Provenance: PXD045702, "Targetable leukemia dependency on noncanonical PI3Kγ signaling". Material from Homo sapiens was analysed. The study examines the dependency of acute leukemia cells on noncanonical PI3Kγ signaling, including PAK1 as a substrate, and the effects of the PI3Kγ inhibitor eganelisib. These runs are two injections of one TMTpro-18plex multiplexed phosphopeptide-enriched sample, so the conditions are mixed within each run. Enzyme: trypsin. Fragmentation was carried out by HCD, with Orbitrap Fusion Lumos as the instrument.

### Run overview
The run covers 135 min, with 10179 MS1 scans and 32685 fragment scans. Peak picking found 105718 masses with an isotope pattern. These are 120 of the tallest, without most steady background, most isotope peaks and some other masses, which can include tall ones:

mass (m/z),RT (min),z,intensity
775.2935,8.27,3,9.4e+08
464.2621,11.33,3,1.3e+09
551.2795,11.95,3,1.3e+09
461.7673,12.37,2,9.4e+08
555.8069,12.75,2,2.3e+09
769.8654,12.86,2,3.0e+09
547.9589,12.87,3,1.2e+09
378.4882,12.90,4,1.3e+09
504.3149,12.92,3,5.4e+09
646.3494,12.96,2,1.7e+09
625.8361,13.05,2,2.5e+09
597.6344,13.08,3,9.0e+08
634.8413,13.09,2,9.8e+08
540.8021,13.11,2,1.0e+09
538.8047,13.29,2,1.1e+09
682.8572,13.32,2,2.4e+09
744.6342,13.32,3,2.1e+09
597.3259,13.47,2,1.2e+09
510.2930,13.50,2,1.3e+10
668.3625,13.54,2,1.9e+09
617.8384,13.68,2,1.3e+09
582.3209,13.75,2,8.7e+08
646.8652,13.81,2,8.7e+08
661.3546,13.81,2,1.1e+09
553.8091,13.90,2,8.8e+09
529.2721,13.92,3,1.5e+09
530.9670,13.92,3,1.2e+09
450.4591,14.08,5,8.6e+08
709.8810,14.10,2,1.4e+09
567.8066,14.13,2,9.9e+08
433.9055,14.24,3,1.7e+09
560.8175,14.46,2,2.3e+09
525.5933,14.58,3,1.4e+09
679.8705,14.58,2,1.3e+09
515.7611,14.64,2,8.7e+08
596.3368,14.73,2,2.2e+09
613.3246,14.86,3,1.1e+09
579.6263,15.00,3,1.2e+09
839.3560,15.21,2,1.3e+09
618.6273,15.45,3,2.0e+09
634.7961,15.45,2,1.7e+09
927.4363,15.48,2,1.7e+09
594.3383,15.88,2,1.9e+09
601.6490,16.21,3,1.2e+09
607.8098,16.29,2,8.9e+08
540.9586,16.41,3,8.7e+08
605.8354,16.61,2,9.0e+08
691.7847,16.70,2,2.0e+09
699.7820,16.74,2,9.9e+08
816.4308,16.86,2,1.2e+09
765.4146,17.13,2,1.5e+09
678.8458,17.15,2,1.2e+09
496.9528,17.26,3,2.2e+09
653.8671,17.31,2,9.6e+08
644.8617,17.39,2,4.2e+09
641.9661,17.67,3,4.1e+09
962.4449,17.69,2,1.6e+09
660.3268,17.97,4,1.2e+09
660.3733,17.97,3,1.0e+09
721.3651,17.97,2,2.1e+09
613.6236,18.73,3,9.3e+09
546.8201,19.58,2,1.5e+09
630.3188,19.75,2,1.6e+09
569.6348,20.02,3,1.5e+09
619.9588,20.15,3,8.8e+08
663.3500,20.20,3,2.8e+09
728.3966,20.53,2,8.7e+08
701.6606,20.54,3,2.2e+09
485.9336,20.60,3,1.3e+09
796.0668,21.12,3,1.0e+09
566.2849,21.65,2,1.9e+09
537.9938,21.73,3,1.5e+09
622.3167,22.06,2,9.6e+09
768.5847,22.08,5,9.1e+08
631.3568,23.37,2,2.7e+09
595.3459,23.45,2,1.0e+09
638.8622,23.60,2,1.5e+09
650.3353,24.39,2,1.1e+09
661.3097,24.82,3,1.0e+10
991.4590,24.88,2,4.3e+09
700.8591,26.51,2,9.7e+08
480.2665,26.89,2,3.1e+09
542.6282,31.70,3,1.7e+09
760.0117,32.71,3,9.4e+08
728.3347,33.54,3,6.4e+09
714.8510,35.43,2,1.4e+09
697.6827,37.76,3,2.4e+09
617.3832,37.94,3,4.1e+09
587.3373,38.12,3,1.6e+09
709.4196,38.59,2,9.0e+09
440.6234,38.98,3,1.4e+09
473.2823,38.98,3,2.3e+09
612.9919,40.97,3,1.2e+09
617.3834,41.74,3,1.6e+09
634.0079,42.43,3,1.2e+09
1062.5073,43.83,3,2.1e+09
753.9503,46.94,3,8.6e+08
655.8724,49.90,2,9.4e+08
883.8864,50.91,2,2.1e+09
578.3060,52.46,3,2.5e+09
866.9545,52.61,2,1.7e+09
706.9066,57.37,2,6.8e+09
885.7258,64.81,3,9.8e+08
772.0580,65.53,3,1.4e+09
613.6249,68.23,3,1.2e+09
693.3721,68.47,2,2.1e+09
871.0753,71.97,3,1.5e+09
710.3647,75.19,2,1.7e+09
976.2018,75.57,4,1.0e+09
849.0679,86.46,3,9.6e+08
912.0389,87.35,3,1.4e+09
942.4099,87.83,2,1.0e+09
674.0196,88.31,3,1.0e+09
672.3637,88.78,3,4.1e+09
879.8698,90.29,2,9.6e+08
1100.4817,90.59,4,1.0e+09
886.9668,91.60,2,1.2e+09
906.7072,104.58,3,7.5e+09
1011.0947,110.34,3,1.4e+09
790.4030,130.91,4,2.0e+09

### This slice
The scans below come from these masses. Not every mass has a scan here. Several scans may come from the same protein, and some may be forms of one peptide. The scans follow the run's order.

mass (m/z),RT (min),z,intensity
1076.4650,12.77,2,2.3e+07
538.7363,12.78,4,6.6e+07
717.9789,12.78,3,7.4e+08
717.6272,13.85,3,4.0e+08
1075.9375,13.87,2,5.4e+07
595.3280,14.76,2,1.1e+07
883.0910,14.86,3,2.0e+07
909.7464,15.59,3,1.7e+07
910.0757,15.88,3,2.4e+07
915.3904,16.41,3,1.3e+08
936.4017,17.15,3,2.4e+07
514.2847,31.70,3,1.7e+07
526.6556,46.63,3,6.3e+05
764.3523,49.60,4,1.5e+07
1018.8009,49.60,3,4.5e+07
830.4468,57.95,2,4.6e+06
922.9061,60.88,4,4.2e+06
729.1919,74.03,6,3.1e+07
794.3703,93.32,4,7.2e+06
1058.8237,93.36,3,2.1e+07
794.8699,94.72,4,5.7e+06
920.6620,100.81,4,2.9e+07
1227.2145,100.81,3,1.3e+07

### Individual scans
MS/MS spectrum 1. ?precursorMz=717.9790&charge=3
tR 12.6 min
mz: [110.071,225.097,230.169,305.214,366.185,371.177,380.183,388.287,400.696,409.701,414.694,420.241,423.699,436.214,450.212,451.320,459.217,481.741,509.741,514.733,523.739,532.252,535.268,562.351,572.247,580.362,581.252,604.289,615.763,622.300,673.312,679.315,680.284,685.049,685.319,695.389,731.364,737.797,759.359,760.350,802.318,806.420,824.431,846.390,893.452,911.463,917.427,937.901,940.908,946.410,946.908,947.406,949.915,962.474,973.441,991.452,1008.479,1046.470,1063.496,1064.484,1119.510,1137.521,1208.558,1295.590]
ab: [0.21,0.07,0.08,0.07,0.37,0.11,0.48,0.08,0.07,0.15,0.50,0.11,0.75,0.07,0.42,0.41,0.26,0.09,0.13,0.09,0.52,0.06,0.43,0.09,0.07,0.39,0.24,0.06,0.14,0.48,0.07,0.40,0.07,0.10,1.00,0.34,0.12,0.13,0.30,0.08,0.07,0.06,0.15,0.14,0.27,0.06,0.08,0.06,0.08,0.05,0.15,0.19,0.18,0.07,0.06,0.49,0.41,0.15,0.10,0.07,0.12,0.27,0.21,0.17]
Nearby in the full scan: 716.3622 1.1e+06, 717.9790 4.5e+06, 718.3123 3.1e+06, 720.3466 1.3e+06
Ions assigned:
| m/z | ion |
|---|---|
| 110.071 | imm H |
| 225.097 | internal SH |
| 305.214 | cleaved tag |
| 371.177 | b4-H2O(2+) |
| 380.183 | b4(2+) |
| 414.694 | b5-H2O(2+) |
| 420.241 | b1 |
| 423.699 | b5(2+) |
| 450.212 | b6-H2O(2+) |
| 451.320 | y1 |
| 459.217 | b6(2+) |
| 514.733 | b7-H2O(2+) |
| 523.739 | b7(2+) |
| 535.268 | b2 |
| 562.351 | y2-H2O |
| 572.247 | b8-H2O(2+) |
| 580.362 | y2 |
| 581.252 | b8(2+) |
| 604.289 | b3-H2O |
| 615.763 | b9-H3PO4(2+) |
| 622.300 | b3 |
| 680.284 | b10-H3PO4(2+) |
| 685.319 | prec-H3PO4(3+) |
| 695.389 | y3 |
| 731.364 | a4 |
| 737.797 | b11-H3PO4(2+) |
| 759.359 | b4 |
| 760.350 | y11-H3PO4(2+) |
| 802.318 | b12-H3PO4(2+) |
| 806.420 | y4-H2O |
| 824.431 | y4 |
| 846.390 | b5 |
| 893.452 | y5-H3PO4 |
| 917.427 | b6 |
| 1008.479 | y6-H3PO4 |
| 1046.470 | b7 |
| 1137.521 | y7-H3PO4 |
| 1208.558 | y8-H3PO4 |
| 1295.590 | y9-H3PO4 |
Best hit: (+304.21)-DDSHSAEDS(+79.97)EDEK(+304.21) [0.99]

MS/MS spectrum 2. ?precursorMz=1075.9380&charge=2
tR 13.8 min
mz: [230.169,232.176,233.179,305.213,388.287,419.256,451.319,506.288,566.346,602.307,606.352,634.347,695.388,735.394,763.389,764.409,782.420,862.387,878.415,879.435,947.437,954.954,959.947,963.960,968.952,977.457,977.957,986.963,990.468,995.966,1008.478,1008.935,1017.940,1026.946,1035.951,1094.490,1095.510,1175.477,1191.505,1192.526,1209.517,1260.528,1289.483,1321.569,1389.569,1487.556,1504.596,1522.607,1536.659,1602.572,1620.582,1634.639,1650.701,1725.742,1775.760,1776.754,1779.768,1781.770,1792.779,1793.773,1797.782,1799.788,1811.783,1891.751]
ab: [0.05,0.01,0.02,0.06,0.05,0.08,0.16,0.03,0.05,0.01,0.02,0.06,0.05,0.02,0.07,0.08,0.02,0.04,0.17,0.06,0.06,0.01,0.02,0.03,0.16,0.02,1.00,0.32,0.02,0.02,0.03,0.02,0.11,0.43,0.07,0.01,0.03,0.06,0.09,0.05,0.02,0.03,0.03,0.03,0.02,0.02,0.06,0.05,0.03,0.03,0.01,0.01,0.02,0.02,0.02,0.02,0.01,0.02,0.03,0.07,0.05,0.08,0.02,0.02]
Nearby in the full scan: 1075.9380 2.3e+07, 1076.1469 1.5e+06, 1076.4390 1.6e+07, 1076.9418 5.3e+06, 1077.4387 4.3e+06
Ions assigned:
| m/z | ion |
|---|---|
| 305.213 | cleaved tag |
| 419.256 | b1 |
| 451.319 | y1 |
| 506.288 | b2 |
| 566.346 | y2 |
| 606.352 | a3 |
| 634.347 | b3 |
| 695.388 | y3 |
| 735.394 | a4 |
| 763.389 | b4 |
| 764.409 | y4-H3PO4 |
| 862.387 | y4 |
| 878.415 | b5 |
| 879.435 | y5-H3PO4 |
| 947.437 | b6-H3PO4 |
| 1008.478 | y6-H3PO4 |
| 1026.946 | prec-H3PO4(2+) |
| 1175.477 | y7-H3PO4 |
| 1191.505 | b8-H3PO4 |
| 1289.483 | b8 |
| 1487.556 | b10-H3PO4 |
| 1602.572 | b11-H3PO4 |
| 1634.639 | y11-H3PO4 |
Best hit: (+304.21)-NSQEDS(+79.97)EDS(+79.97)EDK(+304.21) [0.99]

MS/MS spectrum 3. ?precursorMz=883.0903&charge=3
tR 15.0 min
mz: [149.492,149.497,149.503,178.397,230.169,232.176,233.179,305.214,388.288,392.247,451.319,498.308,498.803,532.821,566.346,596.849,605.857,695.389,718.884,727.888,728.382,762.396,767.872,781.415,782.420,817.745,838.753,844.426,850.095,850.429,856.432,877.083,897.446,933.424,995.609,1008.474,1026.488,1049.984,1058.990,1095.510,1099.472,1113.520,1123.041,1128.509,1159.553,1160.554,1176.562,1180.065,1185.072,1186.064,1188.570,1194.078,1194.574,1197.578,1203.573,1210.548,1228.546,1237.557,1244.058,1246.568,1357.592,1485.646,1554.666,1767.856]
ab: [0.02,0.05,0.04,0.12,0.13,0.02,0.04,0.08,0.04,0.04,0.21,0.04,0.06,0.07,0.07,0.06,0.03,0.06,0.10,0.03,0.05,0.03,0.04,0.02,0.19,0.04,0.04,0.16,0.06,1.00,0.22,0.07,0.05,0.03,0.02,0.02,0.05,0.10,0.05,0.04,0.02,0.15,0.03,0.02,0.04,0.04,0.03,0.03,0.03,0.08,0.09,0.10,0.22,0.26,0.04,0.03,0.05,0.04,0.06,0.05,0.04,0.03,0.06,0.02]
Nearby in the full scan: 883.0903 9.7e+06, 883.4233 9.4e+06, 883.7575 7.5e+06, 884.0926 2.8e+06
Against scan 2, this peptide measures about 496.39 Da heavier. Recurring here: scan 2's y1, y2 and y3.
Ions assigned:
| m/z | ion |
|---|---|
| 305.214 | cleaved tag |
| 392.247 | b1 |
| 451.319 | y1 |
| 498.308 | b4(2+) |
| 532.821 | b5-H3PO4(2+) |
| 566.346 | y2 |
| 596.849 | b6-H3PO4(2+) |
| 695.389 | y3 |
| 718.884 | b8-H3PO4(2+) |
| 762.396 | b9-H3PO4(2+) |
| 767.872 | b8(2+) |
| 782.420 | y4 |
| 850.429 | prec-H3PO4(3+) |
| 877.083 | prec-H2O(3+) |
| 897.446 | y5 |
| 933.424 | b11(2+) |
| 995.609 | b4 |
| 1008.474 | y6-H2O |
| 1026.488 | y6 |
| 1049.984 | b14-H3PO4(2+) |
| 1095.510 | y7-H2O |
| 1113.520 | y7 |
| 1128.509 | y14(2+) |
| 1228.546 | y8 |
| 1357.592 | y9 |
| 1485.646 | y10 |
| 1554.666 | y11-H3PO4 |
| 1767.856 | b11-H3PO4 |
Best hit: (+304.21)-SGK(+304.21)NS(+79.97)QEDSEDSEDK(+304.21) [0.99]

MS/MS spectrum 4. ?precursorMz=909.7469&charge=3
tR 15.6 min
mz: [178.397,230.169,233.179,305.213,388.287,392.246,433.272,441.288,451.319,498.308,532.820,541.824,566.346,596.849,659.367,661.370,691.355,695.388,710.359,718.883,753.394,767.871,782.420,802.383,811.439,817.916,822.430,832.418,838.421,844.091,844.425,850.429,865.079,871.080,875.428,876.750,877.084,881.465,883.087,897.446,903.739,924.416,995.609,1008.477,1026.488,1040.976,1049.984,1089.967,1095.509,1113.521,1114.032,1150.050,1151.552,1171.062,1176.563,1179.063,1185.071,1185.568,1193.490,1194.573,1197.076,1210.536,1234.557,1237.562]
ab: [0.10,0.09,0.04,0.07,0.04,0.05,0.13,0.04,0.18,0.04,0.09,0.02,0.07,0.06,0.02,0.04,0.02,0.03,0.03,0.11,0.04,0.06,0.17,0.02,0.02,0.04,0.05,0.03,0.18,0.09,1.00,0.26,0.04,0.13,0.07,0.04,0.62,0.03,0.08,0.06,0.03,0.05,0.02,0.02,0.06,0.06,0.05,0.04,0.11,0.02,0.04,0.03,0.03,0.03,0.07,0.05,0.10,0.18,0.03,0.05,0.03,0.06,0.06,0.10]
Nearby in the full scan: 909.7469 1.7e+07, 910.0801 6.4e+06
Compared with scan 3, the neutral mass is about 79.97 Da heavier. Shared peaks include that scan's b4(2+), b8(2+), y1, y2, y3, y4, y5 and y6. Moved by the same mass: that scan's y7 to 1193.490.
Ions assigned:
| m/z | ion |
|---|---|
| 305.213 | cleaved tag |
| 392.246 | b1 |
| 441.288 | b3(2+) |
| 451.319 | y1 |
| 498.308 | b4(2+) |
| 532.820 | b5-H3PO4(2+) |
| 566.346 | y2 |
| 596.849 | b6-H3PO4(2+) |
| 661.370 | b7-H3PO4(2+) |
| 695.388 | y3 |
| 710.359 | b7(2+) |
| 718.883 | b8-H3PO4(2+) |
| 767.871 | b8(2+) |
| 782.420 | y4 |
| 802.383 | b9-H3PO4(2+) |
| 877.084 | prec-H3PO4(3+) |
| 897.446 | y5 |
| 903.739 | prec-H2O(3+) |
| 924.416 | b11-H3PO4(2+) |
| 995.609 | b4 |
| 1008.477 | y6-H2O |
| 1026.488 | y6 |
| 1089.967 | b14-H3PO4(2+) |
| 1095.509 | y7-H3PO4 |
| 1193.490 | y7 |
| 1210.536 | y8-H3PO4 |
Best hit: (+304.21)-SGK(+304.21)NS(+79.97)QEDS(+79.97)EDSEDK(+304.21) [0.99]

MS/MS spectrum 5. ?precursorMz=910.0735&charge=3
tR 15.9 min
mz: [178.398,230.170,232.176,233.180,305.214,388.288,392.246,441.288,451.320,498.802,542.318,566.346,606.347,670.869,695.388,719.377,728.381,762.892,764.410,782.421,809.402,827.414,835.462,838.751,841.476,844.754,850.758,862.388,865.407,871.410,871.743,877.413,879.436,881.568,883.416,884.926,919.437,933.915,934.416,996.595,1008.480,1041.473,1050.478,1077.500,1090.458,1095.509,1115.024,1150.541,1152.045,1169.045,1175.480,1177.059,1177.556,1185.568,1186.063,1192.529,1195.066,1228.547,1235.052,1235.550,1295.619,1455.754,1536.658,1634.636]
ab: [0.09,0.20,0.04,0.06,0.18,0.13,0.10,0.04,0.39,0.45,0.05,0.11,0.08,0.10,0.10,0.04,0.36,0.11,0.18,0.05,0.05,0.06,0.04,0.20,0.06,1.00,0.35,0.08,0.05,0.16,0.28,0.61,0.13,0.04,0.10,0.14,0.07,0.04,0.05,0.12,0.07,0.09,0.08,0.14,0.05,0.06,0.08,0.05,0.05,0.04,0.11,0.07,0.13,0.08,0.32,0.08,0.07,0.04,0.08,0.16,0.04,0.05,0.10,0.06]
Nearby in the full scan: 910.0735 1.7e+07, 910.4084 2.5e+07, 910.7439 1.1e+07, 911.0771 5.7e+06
Compared with scan 4, the neutral mass is about 0.98 Da heavier. The peaks in common include scan 4's b1, b3(2+), y1, y2 and y3. Moved by the same mass, divided by the ion's charge: scan 4's b4 to 996.595, b4(2+) to 498.802.
Ions assigned:
| m/z | ion |
|---|---|
| 305.214 | cleaved tag |
| 392.246 | b1 |
| 441.288 | b3(2+) |
| 451.320 | y1 |
| 498.802 | b4(2+) |
| 566.346 | y2 |
| 695.388 | y3 |
| 719.377 | b8-H3PO4(2+) |
| 762.892 | b9-H3PO4(2+) |
| 764.410 | y4-H3PO4 |
| 827.414 | b10-H3PO4(2+) |
| 862.388 | y4 |
| 877.413 | prec-H3PO4(3+) |
| 879.436 | y5-H3PO4 |
| 881.568 | b3 |
| 884.926 | b11-H3PO4(2+) |
| 933.915 | b11(2+) |
| 934.416 | b11(2+)+i |
| 996.595 | b4 |
| 1008.480 | y6-H3PO4 |
| 1090.458 | b14-H3PO4(2+) |
| 1095.509 | y7-H3PO4 |
| 1175.480 | y7-H2O |
| 1634.636 | y11-H3PO4 |
Best hit: (+304.21)-SGK(+304.21)N(+0.98)S(+79.97)QEDSEDS(+79.97)EDK(+304.21) [0.90]

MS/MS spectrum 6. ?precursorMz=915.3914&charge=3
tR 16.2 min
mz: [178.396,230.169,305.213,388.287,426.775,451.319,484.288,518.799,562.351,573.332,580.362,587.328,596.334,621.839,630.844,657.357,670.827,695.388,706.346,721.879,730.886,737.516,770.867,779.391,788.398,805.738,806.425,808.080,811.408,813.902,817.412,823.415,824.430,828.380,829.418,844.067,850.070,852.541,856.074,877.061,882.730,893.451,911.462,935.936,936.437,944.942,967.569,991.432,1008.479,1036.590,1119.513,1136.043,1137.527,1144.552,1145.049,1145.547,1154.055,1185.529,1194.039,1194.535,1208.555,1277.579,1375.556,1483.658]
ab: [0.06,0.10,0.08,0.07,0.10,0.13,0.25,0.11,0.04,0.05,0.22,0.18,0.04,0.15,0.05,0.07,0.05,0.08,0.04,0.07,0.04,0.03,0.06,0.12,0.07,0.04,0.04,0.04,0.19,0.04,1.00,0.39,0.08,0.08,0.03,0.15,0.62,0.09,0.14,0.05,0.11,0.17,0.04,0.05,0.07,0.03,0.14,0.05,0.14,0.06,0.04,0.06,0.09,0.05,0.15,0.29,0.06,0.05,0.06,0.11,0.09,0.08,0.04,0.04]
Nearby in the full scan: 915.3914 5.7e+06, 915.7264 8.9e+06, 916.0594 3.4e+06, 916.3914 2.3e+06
Compared with scan 1, this peptide measures about 592.24 Da heavier. The peaks in common include that scan's y1, y2, y3 and y4.
Ions assigned:
| m/z | ion |
|---|---|
| 305.213 | cleaved tag |
| 426.775 | b2(2+) |
| 451.319 | y1 |
| 484.288 | b3(2+) |
| 518.799 | b4-H3PO4(2+) |
| 562.351 | y2-H2O |
| 580.362 | y2 |
| 587.328 | b5-H3PO4(2+) |
| 670.827 | b6-H3PO4(2+) |
| 695.388 | y3 |
| 706.346 | b7-H3PO4(2+) |
| 737.516 | b1 |
| 770.867 | b8-H3PO4(2+) |
| 806.425 | y4-H2O |
| 824.430 | y4 |
| 828.380 | b9-H3PO4(2+) |
| 852.541 | b2 |
| 882.730 | prec-H3PO4(3+) |
| 893.451 | y5-H3PO4 |
| 967.569 | b3 |
| 991.432 | y5 |
| 1008.479 | y6-H3PO4 |
| 1036.590 | b4-H3PO4 |
| 1137.527 | y7-H3PO4 |
| 1208.555 | y8-H3PO4 |
| 1375.556 | y9-H3PO4 |
Best hit: (+304.21)-K(+304.21)DDS(+79.97)HS(+79.97)AEDS(+79.97)EDEK(+304.21) [0.99]

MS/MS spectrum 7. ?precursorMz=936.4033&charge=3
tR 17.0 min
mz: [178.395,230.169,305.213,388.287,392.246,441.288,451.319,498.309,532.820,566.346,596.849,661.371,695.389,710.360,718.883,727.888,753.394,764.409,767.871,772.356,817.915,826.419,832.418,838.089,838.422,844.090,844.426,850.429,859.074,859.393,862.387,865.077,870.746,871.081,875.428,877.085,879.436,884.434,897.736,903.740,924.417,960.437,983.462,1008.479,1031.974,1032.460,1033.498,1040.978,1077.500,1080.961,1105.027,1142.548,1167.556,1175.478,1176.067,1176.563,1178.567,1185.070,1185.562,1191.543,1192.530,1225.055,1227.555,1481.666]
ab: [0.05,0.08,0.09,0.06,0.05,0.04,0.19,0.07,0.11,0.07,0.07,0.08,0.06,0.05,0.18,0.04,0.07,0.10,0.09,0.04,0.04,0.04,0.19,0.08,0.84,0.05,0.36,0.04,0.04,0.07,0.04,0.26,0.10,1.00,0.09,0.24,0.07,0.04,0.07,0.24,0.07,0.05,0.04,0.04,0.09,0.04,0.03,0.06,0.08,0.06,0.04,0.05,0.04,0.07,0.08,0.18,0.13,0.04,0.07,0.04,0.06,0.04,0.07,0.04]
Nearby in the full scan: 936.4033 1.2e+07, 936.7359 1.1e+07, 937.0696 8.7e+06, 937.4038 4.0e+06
Compared with scan 4, this peptide measures about 79.97 Da heavier. The peaks in common include scan 4's b1, b3(2+), b4(2+), b7(2+), b8(2+), y1, y2 and y3. Shifted by that mass: scan 4's y4 to 862.387.
Ions assigned:
| m/z | ion |
|---|---|
| 305.213 | cleaved tag |
| 392.246 | b1 |
| 441.288 | b3(2+) |
| 451.319 | y1 |
| 498.309 | b4(2+) |
| 532.820 | b5-H3PO4(2+) |
| 566.346 | y2 |
| 596.849 | b6-H3PO4(2+) |
| 661.371 | b7-H3PO4(2+) |
| 695.389 | y3 |
| 710.360 | b7(2+) |
| 718.883 | b8-H3PO4(2+) |
| 764.409 | y4-H3PO4 |
| 767.871 | b8(2+) |
| 862.387 | y4 |
| 879.436 | y5-H3PO4 |
| 903.740 | prec-H3PO4(3+) |
| 924.417 | b11-H3PO4(2+) |
| 1008.479 | y6-H3PO4 |
| 1175.478 | y7-H3PO4 |
Best hit: (+304.21)-SGK(+304.21)NS(+79.97)QEDS(+79.97)EDS(+79.97)EDK(+304.21) [0.99]

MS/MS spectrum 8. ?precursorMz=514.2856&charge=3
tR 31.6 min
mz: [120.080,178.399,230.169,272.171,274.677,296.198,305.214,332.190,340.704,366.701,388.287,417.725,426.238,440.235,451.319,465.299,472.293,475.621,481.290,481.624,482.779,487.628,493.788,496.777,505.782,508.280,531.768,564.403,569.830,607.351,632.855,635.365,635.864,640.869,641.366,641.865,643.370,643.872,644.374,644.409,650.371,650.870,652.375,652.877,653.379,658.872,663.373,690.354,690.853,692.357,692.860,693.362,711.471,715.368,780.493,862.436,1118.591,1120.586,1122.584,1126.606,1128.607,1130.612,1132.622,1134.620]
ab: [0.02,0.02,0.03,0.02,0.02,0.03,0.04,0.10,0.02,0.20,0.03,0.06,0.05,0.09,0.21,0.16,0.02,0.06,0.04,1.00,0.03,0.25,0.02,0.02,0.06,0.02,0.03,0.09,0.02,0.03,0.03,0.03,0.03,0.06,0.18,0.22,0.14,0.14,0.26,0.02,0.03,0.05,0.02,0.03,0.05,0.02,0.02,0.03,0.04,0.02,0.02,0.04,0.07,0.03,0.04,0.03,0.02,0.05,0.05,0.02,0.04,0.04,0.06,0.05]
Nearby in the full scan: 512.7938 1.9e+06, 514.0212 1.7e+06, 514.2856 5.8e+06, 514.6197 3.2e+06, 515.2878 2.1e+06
Ions assigned:
| m/z | ion |
|---|---|
| 120.080 | imm F |
| 274.677 | b2(2+) |
| 305.214 | cleaved tag |
| 332.190 | b3(2+) |
| 366.701 | b4-H3PO4(2+) |
| 440.235 | b5-H3PO4(2+) |
| 451.319 | y1 |
| 481.624 | prec-H3PO4(3+) |
| 496.777 | b6-H3PO4(2+) |
| 508.280 | prec-H2O(3+) |
| 564.403 | y2 |
| 663.373 | b3 |
| 711.471 | y3 |
| 780.493 | y4-H3PO4 |
Best hit: (+304.21)-SRDS(+79.97)FLK(+304.21) [0.99]

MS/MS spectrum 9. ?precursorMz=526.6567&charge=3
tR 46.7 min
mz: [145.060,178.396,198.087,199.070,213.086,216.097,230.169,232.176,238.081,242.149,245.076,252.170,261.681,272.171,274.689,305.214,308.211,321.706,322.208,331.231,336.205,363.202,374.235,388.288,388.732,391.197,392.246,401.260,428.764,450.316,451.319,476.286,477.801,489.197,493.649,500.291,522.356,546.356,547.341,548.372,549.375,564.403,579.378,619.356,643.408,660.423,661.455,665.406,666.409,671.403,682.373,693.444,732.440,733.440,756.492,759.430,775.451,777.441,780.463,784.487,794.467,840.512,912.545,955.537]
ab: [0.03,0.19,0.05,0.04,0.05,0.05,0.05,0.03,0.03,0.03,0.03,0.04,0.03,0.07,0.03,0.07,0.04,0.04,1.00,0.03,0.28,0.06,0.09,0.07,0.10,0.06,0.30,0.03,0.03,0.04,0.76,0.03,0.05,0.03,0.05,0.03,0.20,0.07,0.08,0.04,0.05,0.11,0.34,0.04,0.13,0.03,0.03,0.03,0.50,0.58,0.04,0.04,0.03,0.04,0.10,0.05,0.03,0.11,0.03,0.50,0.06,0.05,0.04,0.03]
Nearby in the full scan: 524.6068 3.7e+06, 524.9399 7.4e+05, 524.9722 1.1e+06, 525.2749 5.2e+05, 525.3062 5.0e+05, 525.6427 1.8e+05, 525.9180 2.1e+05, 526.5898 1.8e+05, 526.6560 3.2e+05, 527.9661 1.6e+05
Ions assigned: none
Best hit: unassigned

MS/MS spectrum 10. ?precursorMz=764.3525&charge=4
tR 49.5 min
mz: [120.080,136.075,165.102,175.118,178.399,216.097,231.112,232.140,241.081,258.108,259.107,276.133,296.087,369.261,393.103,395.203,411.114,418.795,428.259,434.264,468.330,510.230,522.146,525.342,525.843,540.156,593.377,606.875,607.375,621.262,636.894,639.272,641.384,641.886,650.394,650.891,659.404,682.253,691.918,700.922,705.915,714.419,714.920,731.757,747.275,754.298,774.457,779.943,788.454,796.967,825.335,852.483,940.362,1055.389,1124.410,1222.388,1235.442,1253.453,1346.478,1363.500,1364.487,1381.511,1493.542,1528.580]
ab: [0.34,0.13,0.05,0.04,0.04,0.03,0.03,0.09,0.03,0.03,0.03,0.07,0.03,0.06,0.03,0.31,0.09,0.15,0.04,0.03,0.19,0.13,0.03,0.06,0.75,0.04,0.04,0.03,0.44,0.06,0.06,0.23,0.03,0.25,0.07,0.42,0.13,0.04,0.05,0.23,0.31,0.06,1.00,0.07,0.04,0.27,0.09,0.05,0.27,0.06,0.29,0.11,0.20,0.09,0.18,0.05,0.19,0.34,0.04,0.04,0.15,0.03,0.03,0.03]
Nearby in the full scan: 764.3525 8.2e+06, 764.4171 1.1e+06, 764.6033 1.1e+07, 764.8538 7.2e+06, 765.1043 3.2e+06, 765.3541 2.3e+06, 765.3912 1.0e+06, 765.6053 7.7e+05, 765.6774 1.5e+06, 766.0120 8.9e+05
Ions assigned:
| m/z | ion |
|---|---|
| 120.080 | imm F |
| 136.075 | imm Y |
| 175.118 | y1 |
| 216.097 | internal SQ |
| 232.140 | y2 |
| 258.108 | internal QE |
| 276.133 | internal QF |
| 369.261 | b1(2+) |
| 395.203 | y3 |
| 418.795 | b2(2+) |
| 468.330 | b3(2+) |
| 510.230 | y4 |
| 525.843 | b4(2+) |
| 607.375 | b5(2+) |
| 621.262 | y5-H2O |
| 639.272 | y5 |
| 641.886 | b6-H2O(2+) |
| 650.891 | b6(2+) |
| 705.915 | b7-H2O(2+) |
| 714.920 | b7(2+) |
| 754.298 | y6 |
| 779.943 | b8-NH3(2+) |
| 788.454 | b8(2+) |
| 825.335 | y7 |
| 852.483 | b9(2+) |
| 940.362 | y8 |
| 1055.389 | y9 |
| 1124.410 | y10-H3PO4 |
| 1222.388 | y10 |
| 1253.453 | y11-H3PO4 |
| 1381.511 | y12-H3PO4 |
| 1528.580 | y13-H3PO4 |
Best hit: (+304.21)-K(+304.21)VVDYSQFQES(+79.97)DDADEDYGR [0.99]

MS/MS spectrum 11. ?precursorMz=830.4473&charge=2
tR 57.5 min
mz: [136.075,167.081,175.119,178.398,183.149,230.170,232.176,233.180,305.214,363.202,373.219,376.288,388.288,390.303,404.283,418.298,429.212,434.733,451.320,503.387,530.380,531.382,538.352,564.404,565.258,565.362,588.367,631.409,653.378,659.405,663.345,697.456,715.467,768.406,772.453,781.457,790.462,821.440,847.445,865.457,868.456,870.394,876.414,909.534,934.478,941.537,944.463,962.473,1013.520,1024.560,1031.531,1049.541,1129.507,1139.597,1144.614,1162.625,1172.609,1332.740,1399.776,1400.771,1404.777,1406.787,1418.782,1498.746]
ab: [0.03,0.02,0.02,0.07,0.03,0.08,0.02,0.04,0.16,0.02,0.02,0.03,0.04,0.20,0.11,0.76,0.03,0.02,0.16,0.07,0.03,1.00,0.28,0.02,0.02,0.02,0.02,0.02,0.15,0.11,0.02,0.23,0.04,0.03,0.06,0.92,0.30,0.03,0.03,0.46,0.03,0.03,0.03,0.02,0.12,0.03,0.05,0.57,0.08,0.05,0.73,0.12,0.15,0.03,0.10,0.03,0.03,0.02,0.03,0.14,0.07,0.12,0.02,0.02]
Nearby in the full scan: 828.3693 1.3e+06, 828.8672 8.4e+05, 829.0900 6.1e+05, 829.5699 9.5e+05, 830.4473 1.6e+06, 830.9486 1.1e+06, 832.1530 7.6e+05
Ions assigned:
| m/z | ion |
|---|---|
| 305.214 | cleaved tag |
| 390.303 | a1 |
| 418.298 | b1 |
| 451.320 | y1 |
| 503.387 | a2 |
| 531.382 | b2 |
| 538.352 | y2 |
| 565.258 | y7(2+) |
| 653.378 | y3 |
| 697.456 | b4-H3PO4 |
| 768.406 | y4 |
| 781.457 | prec-H3PO4(2+) |
| 821.440 | prec-H2O(2+) |
| 847.445 | y5-H2O |
| 865.457 | y5 |
| 909.534 | b6-H3PO4 |
| 934.478 | y6-H3PO4 |
| 1024.560 | b7-H3PO4 |
| 1031.531 | y7-H3PO4 |
| 1129.507 | y7 |
| 1144.614 | y8-H3PO4 |
Best hit: (+304.21)-IIPS(+79.97)PDDSK(+304.21) [0.99]

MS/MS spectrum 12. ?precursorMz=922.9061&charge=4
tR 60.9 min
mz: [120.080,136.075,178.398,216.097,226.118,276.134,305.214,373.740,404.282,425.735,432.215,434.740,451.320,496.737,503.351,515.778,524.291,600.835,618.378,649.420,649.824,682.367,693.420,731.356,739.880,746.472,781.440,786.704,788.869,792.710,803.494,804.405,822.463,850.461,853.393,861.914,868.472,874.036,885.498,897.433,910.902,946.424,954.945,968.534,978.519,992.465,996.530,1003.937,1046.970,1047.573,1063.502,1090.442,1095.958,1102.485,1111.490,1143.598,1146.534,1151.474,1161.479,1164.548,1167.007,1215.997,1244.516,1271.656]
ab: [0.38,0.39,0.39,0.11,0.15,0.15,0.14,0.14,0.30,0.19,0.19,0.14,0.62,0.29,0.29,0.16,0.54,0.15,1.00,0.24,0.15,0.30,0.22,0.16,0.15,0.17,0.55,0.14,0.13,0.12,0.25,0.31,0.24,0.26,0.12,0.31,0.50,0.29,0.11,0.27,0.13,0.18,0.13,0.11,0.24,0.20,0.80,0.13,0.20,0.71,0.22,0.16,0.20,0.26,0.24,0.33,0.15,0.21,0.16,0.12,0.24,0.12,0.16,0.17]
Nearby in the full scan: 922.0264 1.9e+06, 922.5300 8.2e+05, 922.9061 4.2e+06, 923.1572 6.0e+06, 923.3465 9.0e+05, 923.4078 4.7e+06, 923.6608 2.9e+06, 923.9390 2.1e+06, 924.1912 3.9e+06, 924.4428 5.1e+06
Ions assigned:
| m/z | ion |
|---|---|
| 120.080 | imm F |
| 136.075 | imm Y |
| 216.097 | internal SQ |
| 276.134 | internal QF |
| 305.214 | cleaved tag |
| 373.740 | y4(2+) |
| 404.282 | b1 |
| 451.320 | y1 |
| 503.351 | b2 |
| 600.835 | y9-H3PO4(2+) |
| 618.378 | b3 |
| 649.420 | y3 |
| 649.824 | y9(2+) |
| 682.367 | y10-H3PO4(2+) |
| 731.356 | y10(2+) |
| 739.880 | y11-H3PO4(2+) |
| 746.472 | y4 |
| 781.440 | b4 |
| 788.869 | y11(2+) |
| 803.494 | y5 |
| 804.405 | y12-H3PO4(2+) |
| 850.461 | b5-H2O |
| 853.393 | y12(2+) |
| 861.914 | y13-H3PO4(2+) |
| 868.472 | b5 |
| 897.433 | y14-H3PO4(2+) |
| 910.902 | y13(2+) |
| 946.424 | y14(2+) |
| 954.945 | y15-H3PO4(2+) |
| 968.534 | a6 |
| 978.519 | b6-H2O |
| 996.530 | b6 |
| 1003.937 | y15(2+) |
| 1095.958 | y17-H3PO4(2+) |
| 1143.598 | b7 |
| 1271.656 | b8 |
Best hit: (+304.21)-VVDYSQFQES(+79.97)DDADEDYGRDS(+79.97)GPPTK(+304.21) [0.99]

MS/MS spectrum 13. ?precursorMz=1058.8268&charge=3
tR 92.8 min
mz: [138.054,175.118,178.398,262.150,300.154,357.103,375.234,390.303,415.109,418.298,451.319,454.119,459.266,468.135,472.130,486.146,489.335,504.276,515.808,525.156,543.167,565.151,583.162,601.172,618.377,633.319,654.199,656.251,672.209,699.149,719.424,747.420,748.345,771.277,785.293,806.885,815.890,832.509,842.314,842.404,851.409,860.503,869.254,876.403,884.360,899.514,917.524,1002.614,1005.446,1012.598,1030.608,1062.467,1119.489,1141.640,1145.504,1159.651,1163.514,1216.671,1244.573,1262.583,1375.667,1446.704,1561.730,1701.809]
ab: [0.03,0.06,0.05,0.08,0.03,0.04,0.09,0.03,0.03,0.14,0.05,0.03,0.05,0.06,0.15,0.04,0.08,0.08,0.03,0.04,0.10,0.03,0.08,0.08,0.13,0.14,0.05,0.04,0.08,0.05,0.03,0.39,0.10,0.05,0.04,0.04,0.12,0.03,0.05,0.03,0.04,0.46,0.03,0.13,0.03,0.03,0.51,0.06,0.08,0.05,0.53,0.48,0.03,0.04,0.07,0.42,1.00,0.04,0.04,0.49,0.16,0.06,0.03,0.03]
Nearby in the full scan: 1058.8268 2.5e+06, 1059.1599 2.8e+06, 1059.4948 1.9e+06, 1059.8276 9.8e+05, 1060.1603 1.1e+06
Ions assigned:
| m/z | ion |
|---|---|
| 175.118 | y1 |
| 262.150 | y2 |
| 300.154 | internal EIG |
| 375.234 | y3 |
| 390.303 | a1 |
| 418.298 | b1 |
| 489.335 | b2 |
| 504.276 | y4 |
| 618.377 | b3 |
| 633.319 | y5 |
| 719.424 | a4 |
| 747.420 | b4 |
| 748.345 | y6 |
| 832.509 | a5 |
| 860.503 | b5 |
| 876.403 | y7 |
| 899.514 | b6-H2O |
| 917.524 | b6 |
| 1002.614 | a7 |
| 1005.446 | y8 |
| 1012.598 | b7-H2O |
| 1030.608 | b7 |
| 1062.467 | y9 |
| 1141.640 | b8-H2O |
| 1145.504 | y10-H2O |
| 1159.651 | b8 |
| 1163.514 | y10 |
| 1216.671 | b9 |
| 1244.573 | y11-H2O |
| 1262.583 | y11 |
| 1375.667 | y12 |
| 1446.704 | y13 |
| 1561.730 | y14 |
| 1701.809 | b14-H3PO4 |
Best hit: (+304.21)-IAEEIGIEGS(+79.97)DDDALVTGEQDEELSR [0.99]

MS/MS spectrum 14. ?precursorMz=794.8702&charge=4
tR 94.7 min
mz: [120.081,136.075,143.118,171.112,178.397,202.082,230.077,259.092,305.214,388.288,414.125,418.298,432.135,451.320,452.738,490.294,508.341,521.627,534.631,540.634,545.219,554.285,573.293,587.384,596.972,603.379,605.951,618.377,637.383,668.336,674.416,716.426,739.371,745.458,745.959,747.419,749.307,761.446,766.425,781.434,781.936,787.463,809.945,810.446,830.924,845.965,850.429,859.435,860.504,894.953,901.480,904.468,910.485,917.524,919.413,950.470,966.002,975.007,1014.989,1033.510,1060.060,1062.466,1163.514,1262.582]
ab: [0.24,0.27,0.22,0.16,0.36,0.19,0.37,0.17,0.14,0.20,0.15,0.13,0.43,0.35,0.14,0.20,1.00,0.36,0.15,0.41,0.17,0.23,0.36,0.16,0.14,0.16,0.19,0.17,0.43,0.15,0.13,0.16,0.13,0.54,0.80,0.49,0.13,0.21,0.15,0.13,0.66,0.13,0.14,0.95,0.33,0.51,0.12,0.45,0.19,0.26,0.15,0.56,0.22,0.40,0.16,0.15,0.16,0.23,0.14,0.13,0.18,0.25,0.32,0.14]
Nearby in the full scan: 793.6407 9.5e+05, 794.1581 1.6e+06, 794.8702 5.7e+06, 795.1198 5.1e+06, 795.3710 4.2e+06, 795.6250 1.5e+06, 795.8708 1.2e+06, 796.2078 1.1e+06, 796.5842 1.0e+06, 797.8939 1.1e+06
Ions assigned:
| m/z | ion |
|---|---|
| 305.214 | cleaved tag |
| 418.298 | b1 |
| 618.377 | b3 |
| 747.419 | b4 |
| 860.504 | b5 |
| 917.524 | b6 |
| 1062.466 | y9 |
| 1163.514 | y10 |
| 1262.582 | y11 |
Best hit: (+304.21)-IAEEIGIEGS(+79.97)DDDALVTGEQDEELSR isolated at M+2 [0.90]

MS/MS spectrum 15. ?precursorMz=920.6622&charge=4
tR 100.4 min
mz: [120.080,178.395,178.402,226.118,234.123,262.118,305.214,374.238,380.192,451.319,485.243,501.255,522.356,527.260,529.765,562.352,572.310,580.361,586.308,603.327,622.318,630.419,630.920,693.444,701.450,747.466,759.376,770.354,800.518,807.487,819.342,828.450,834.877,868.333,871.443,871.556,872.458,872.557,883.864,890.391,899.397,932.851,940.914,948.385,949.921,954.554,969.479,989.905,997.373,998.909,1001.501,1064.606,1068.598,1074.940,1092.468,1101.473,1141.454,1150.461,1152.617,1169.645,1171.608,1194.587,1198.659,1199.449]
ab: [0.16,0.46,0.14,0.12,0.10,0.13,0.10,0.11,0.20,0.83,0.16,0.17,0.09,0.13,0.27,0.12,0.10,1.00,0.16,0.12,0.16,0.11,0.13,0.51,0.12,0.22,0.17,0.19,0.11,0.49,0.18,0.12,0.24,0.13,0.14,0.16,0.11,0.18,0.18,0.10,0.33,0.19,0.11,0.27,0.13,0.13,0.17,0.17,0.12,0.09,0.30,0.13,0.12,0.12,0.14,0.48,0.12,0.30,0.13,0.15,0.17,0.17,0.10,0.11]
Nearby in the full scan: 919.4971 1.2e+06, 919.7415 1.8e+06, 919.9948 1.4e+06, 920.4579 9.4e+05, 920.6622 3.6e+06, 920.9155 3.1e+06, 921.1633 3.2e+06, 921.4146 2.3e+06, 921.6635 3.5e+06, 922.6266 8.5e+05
Ions assigned:
| m/z | ion |
|---|---|
| 120.080 | imm F |
| 234.123 | internal NF-CO |
| 262.118 | internal NF |
| 305.214 | cleaved tag |
| 380.192 | b4(2+) |
| 451.319 | y1 |
| 501.255 | b6(2+) |
| 529.765 | b7(2+) |
| 562.352 | y2-H2O |
| 580.361 | y2 |
| 586.308 | b8(2+) |
| 622.318 | b3 |
| 693.444 | y3 |
| 759.376 | b4 |
| 807.487 | y4 |
| 819.342 | b12-H3PO4(2+) |
| 868.333 | b12(2+) |
| 872.458 | b5 |
| 883.864 | b13-H3PO4(2+) |
| 932.851 | b13(2+) |
| 948.385 | b14-H3PO4(2+) |
| 954.554 | y5 |
| 997.373 | b14(2+) |
| 998.909 | b15-H3PO4(2+) |
| 1001.501 | b6 |
| 1068.598 | y6 |
| 1150.461 | b18-H3PO4(2+) |
| 1152.617 | y7-NH3 |
| 1169.645 | y7 |
| 1171.608 | b8 |
| 1199.449 | b18(2+) |
Best hit: (+304.21)-MADHLEGLS(+79.97)S(+79.97)DDEETSTDITNFNLEK(+304.21) [0.99]

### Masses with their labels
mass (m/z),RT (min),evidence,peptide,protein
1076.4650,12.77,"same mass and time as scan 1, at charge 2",(+304.21)-DDSHSAEDS(+79.97)EDEK(+304.21),NUCKS1
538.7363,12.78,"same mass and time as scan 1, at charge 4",(+304.21)-DDSHSAEDS(+79.97)EDEK(+304.21),NUCKS1
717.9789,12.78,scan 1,(+304.21)-DDSHSAEDS(+79.97)EDEK(+304.21),NUCKS1
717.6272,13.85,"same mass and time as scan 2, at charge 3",(+304.21)-NSQEDS(+79.97)EDS(+79.97)EDK(+304.21),NUCKS1
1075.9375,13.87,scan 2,(+304.21)-NSQEDS(+79.97)EDS(+79.97)EDK(+304.21),NUCKS1
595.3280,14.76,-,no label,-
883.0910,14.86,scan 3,(+304.21)-SGK(+304.21)NS(+79.97)QEDSEDSEDK(+304.21),NUCKS1
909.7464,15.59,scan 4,(+304.21)-SGK(+304.21)NS(+79.97)QEDS(+79.97)EDSEDK(+304.21),NUCKS1
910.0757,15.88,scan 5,(+304.21)-SGK(+304.21)N(+0.98)S(+79.97)QEDSEDS(+79.97)EDK(+304.21),NUCKS1
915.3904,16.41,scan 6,(+304.21)-K(+304.21)DDS(+79.97)HS(+79.97)AEDS(+79.97)EDEK(+304.21),NUCKS1
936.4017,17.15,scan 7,(+304.21)-SGK(+304.21)NS(+79.97)QEDS(+79.97)EDS(+79.97)EDK(+304.21),NUCKS1
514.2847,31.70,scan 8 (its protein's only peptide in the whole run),(+304.21)-SRDS(+79.97)FLK(+304.21),RPL21 (or a close relative) (rests on one peptide)
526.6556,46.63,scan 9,no label,-
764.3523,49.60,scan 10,(+304.21)-K(+304.21)VVDYSQFQES(+79.97)DDADEDYGR,NUCKS1
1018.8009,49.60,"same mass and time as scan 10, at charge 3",(+304.21)-K(+304.21)VVDYSQFQES(+79.97)DDADEDYGR,NUCKS1
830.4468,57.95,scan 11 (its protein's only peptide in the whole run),(+304.21)-IIPS(+79.97)PDDSK(+304.21),INPP5F (rests on one peptide)
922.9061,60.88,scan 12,(+304.21)-VVDYSQFQES(+79.97)DDADEDYGRDS(+79.97)GPPTK(+304.21),NUCKS1
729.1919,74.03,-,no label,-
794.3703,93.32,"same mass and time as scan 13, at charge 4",(+304.21)-IAEEIGIEGS(+79.97)DDDALVTGEQDEELSR,PAXBP1
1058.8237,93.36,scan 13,(+304.21)-IAEEIGIEGS(+79.97)DDDALVTGEQDEELSR,PAXBP1
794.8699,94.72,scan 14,(+304.21)-IAEEIGIEGS(+79.97)DDDALVTGEQDEELSR isolated at M+2,PAXBP1
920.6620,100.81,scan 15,(+304.21)-MADHLEGLS(+79.97)S(+79.97)DDEETSTDITNFNLEK(+304.21),PAXBP1
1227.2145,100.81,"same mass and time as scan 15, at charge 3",(+304.21)-MADHLEGLS(+79.97)S(+79.97)DDEETSTDITNFNLEK(+304.21),PAXBP1

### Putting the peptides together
- Scans 1, 2, 3, 4, 5, 6, 7, 10 and 12: 6 peptides of Nuclear ubiquitous casein and cyclin-dependent kinase substrate 1 (NUCKS1, Q9H1E3). These scans cover residues 9-35, 50-64 and 70-83 of its 243 residues.
- Scans 13, 14 and 15: 2 peptides of PAX3- and PAX7-binding protein 1 (PAXBP1, Q9Y5B6). These scans cover residues 286-311 and 549-574 of its 917 residues.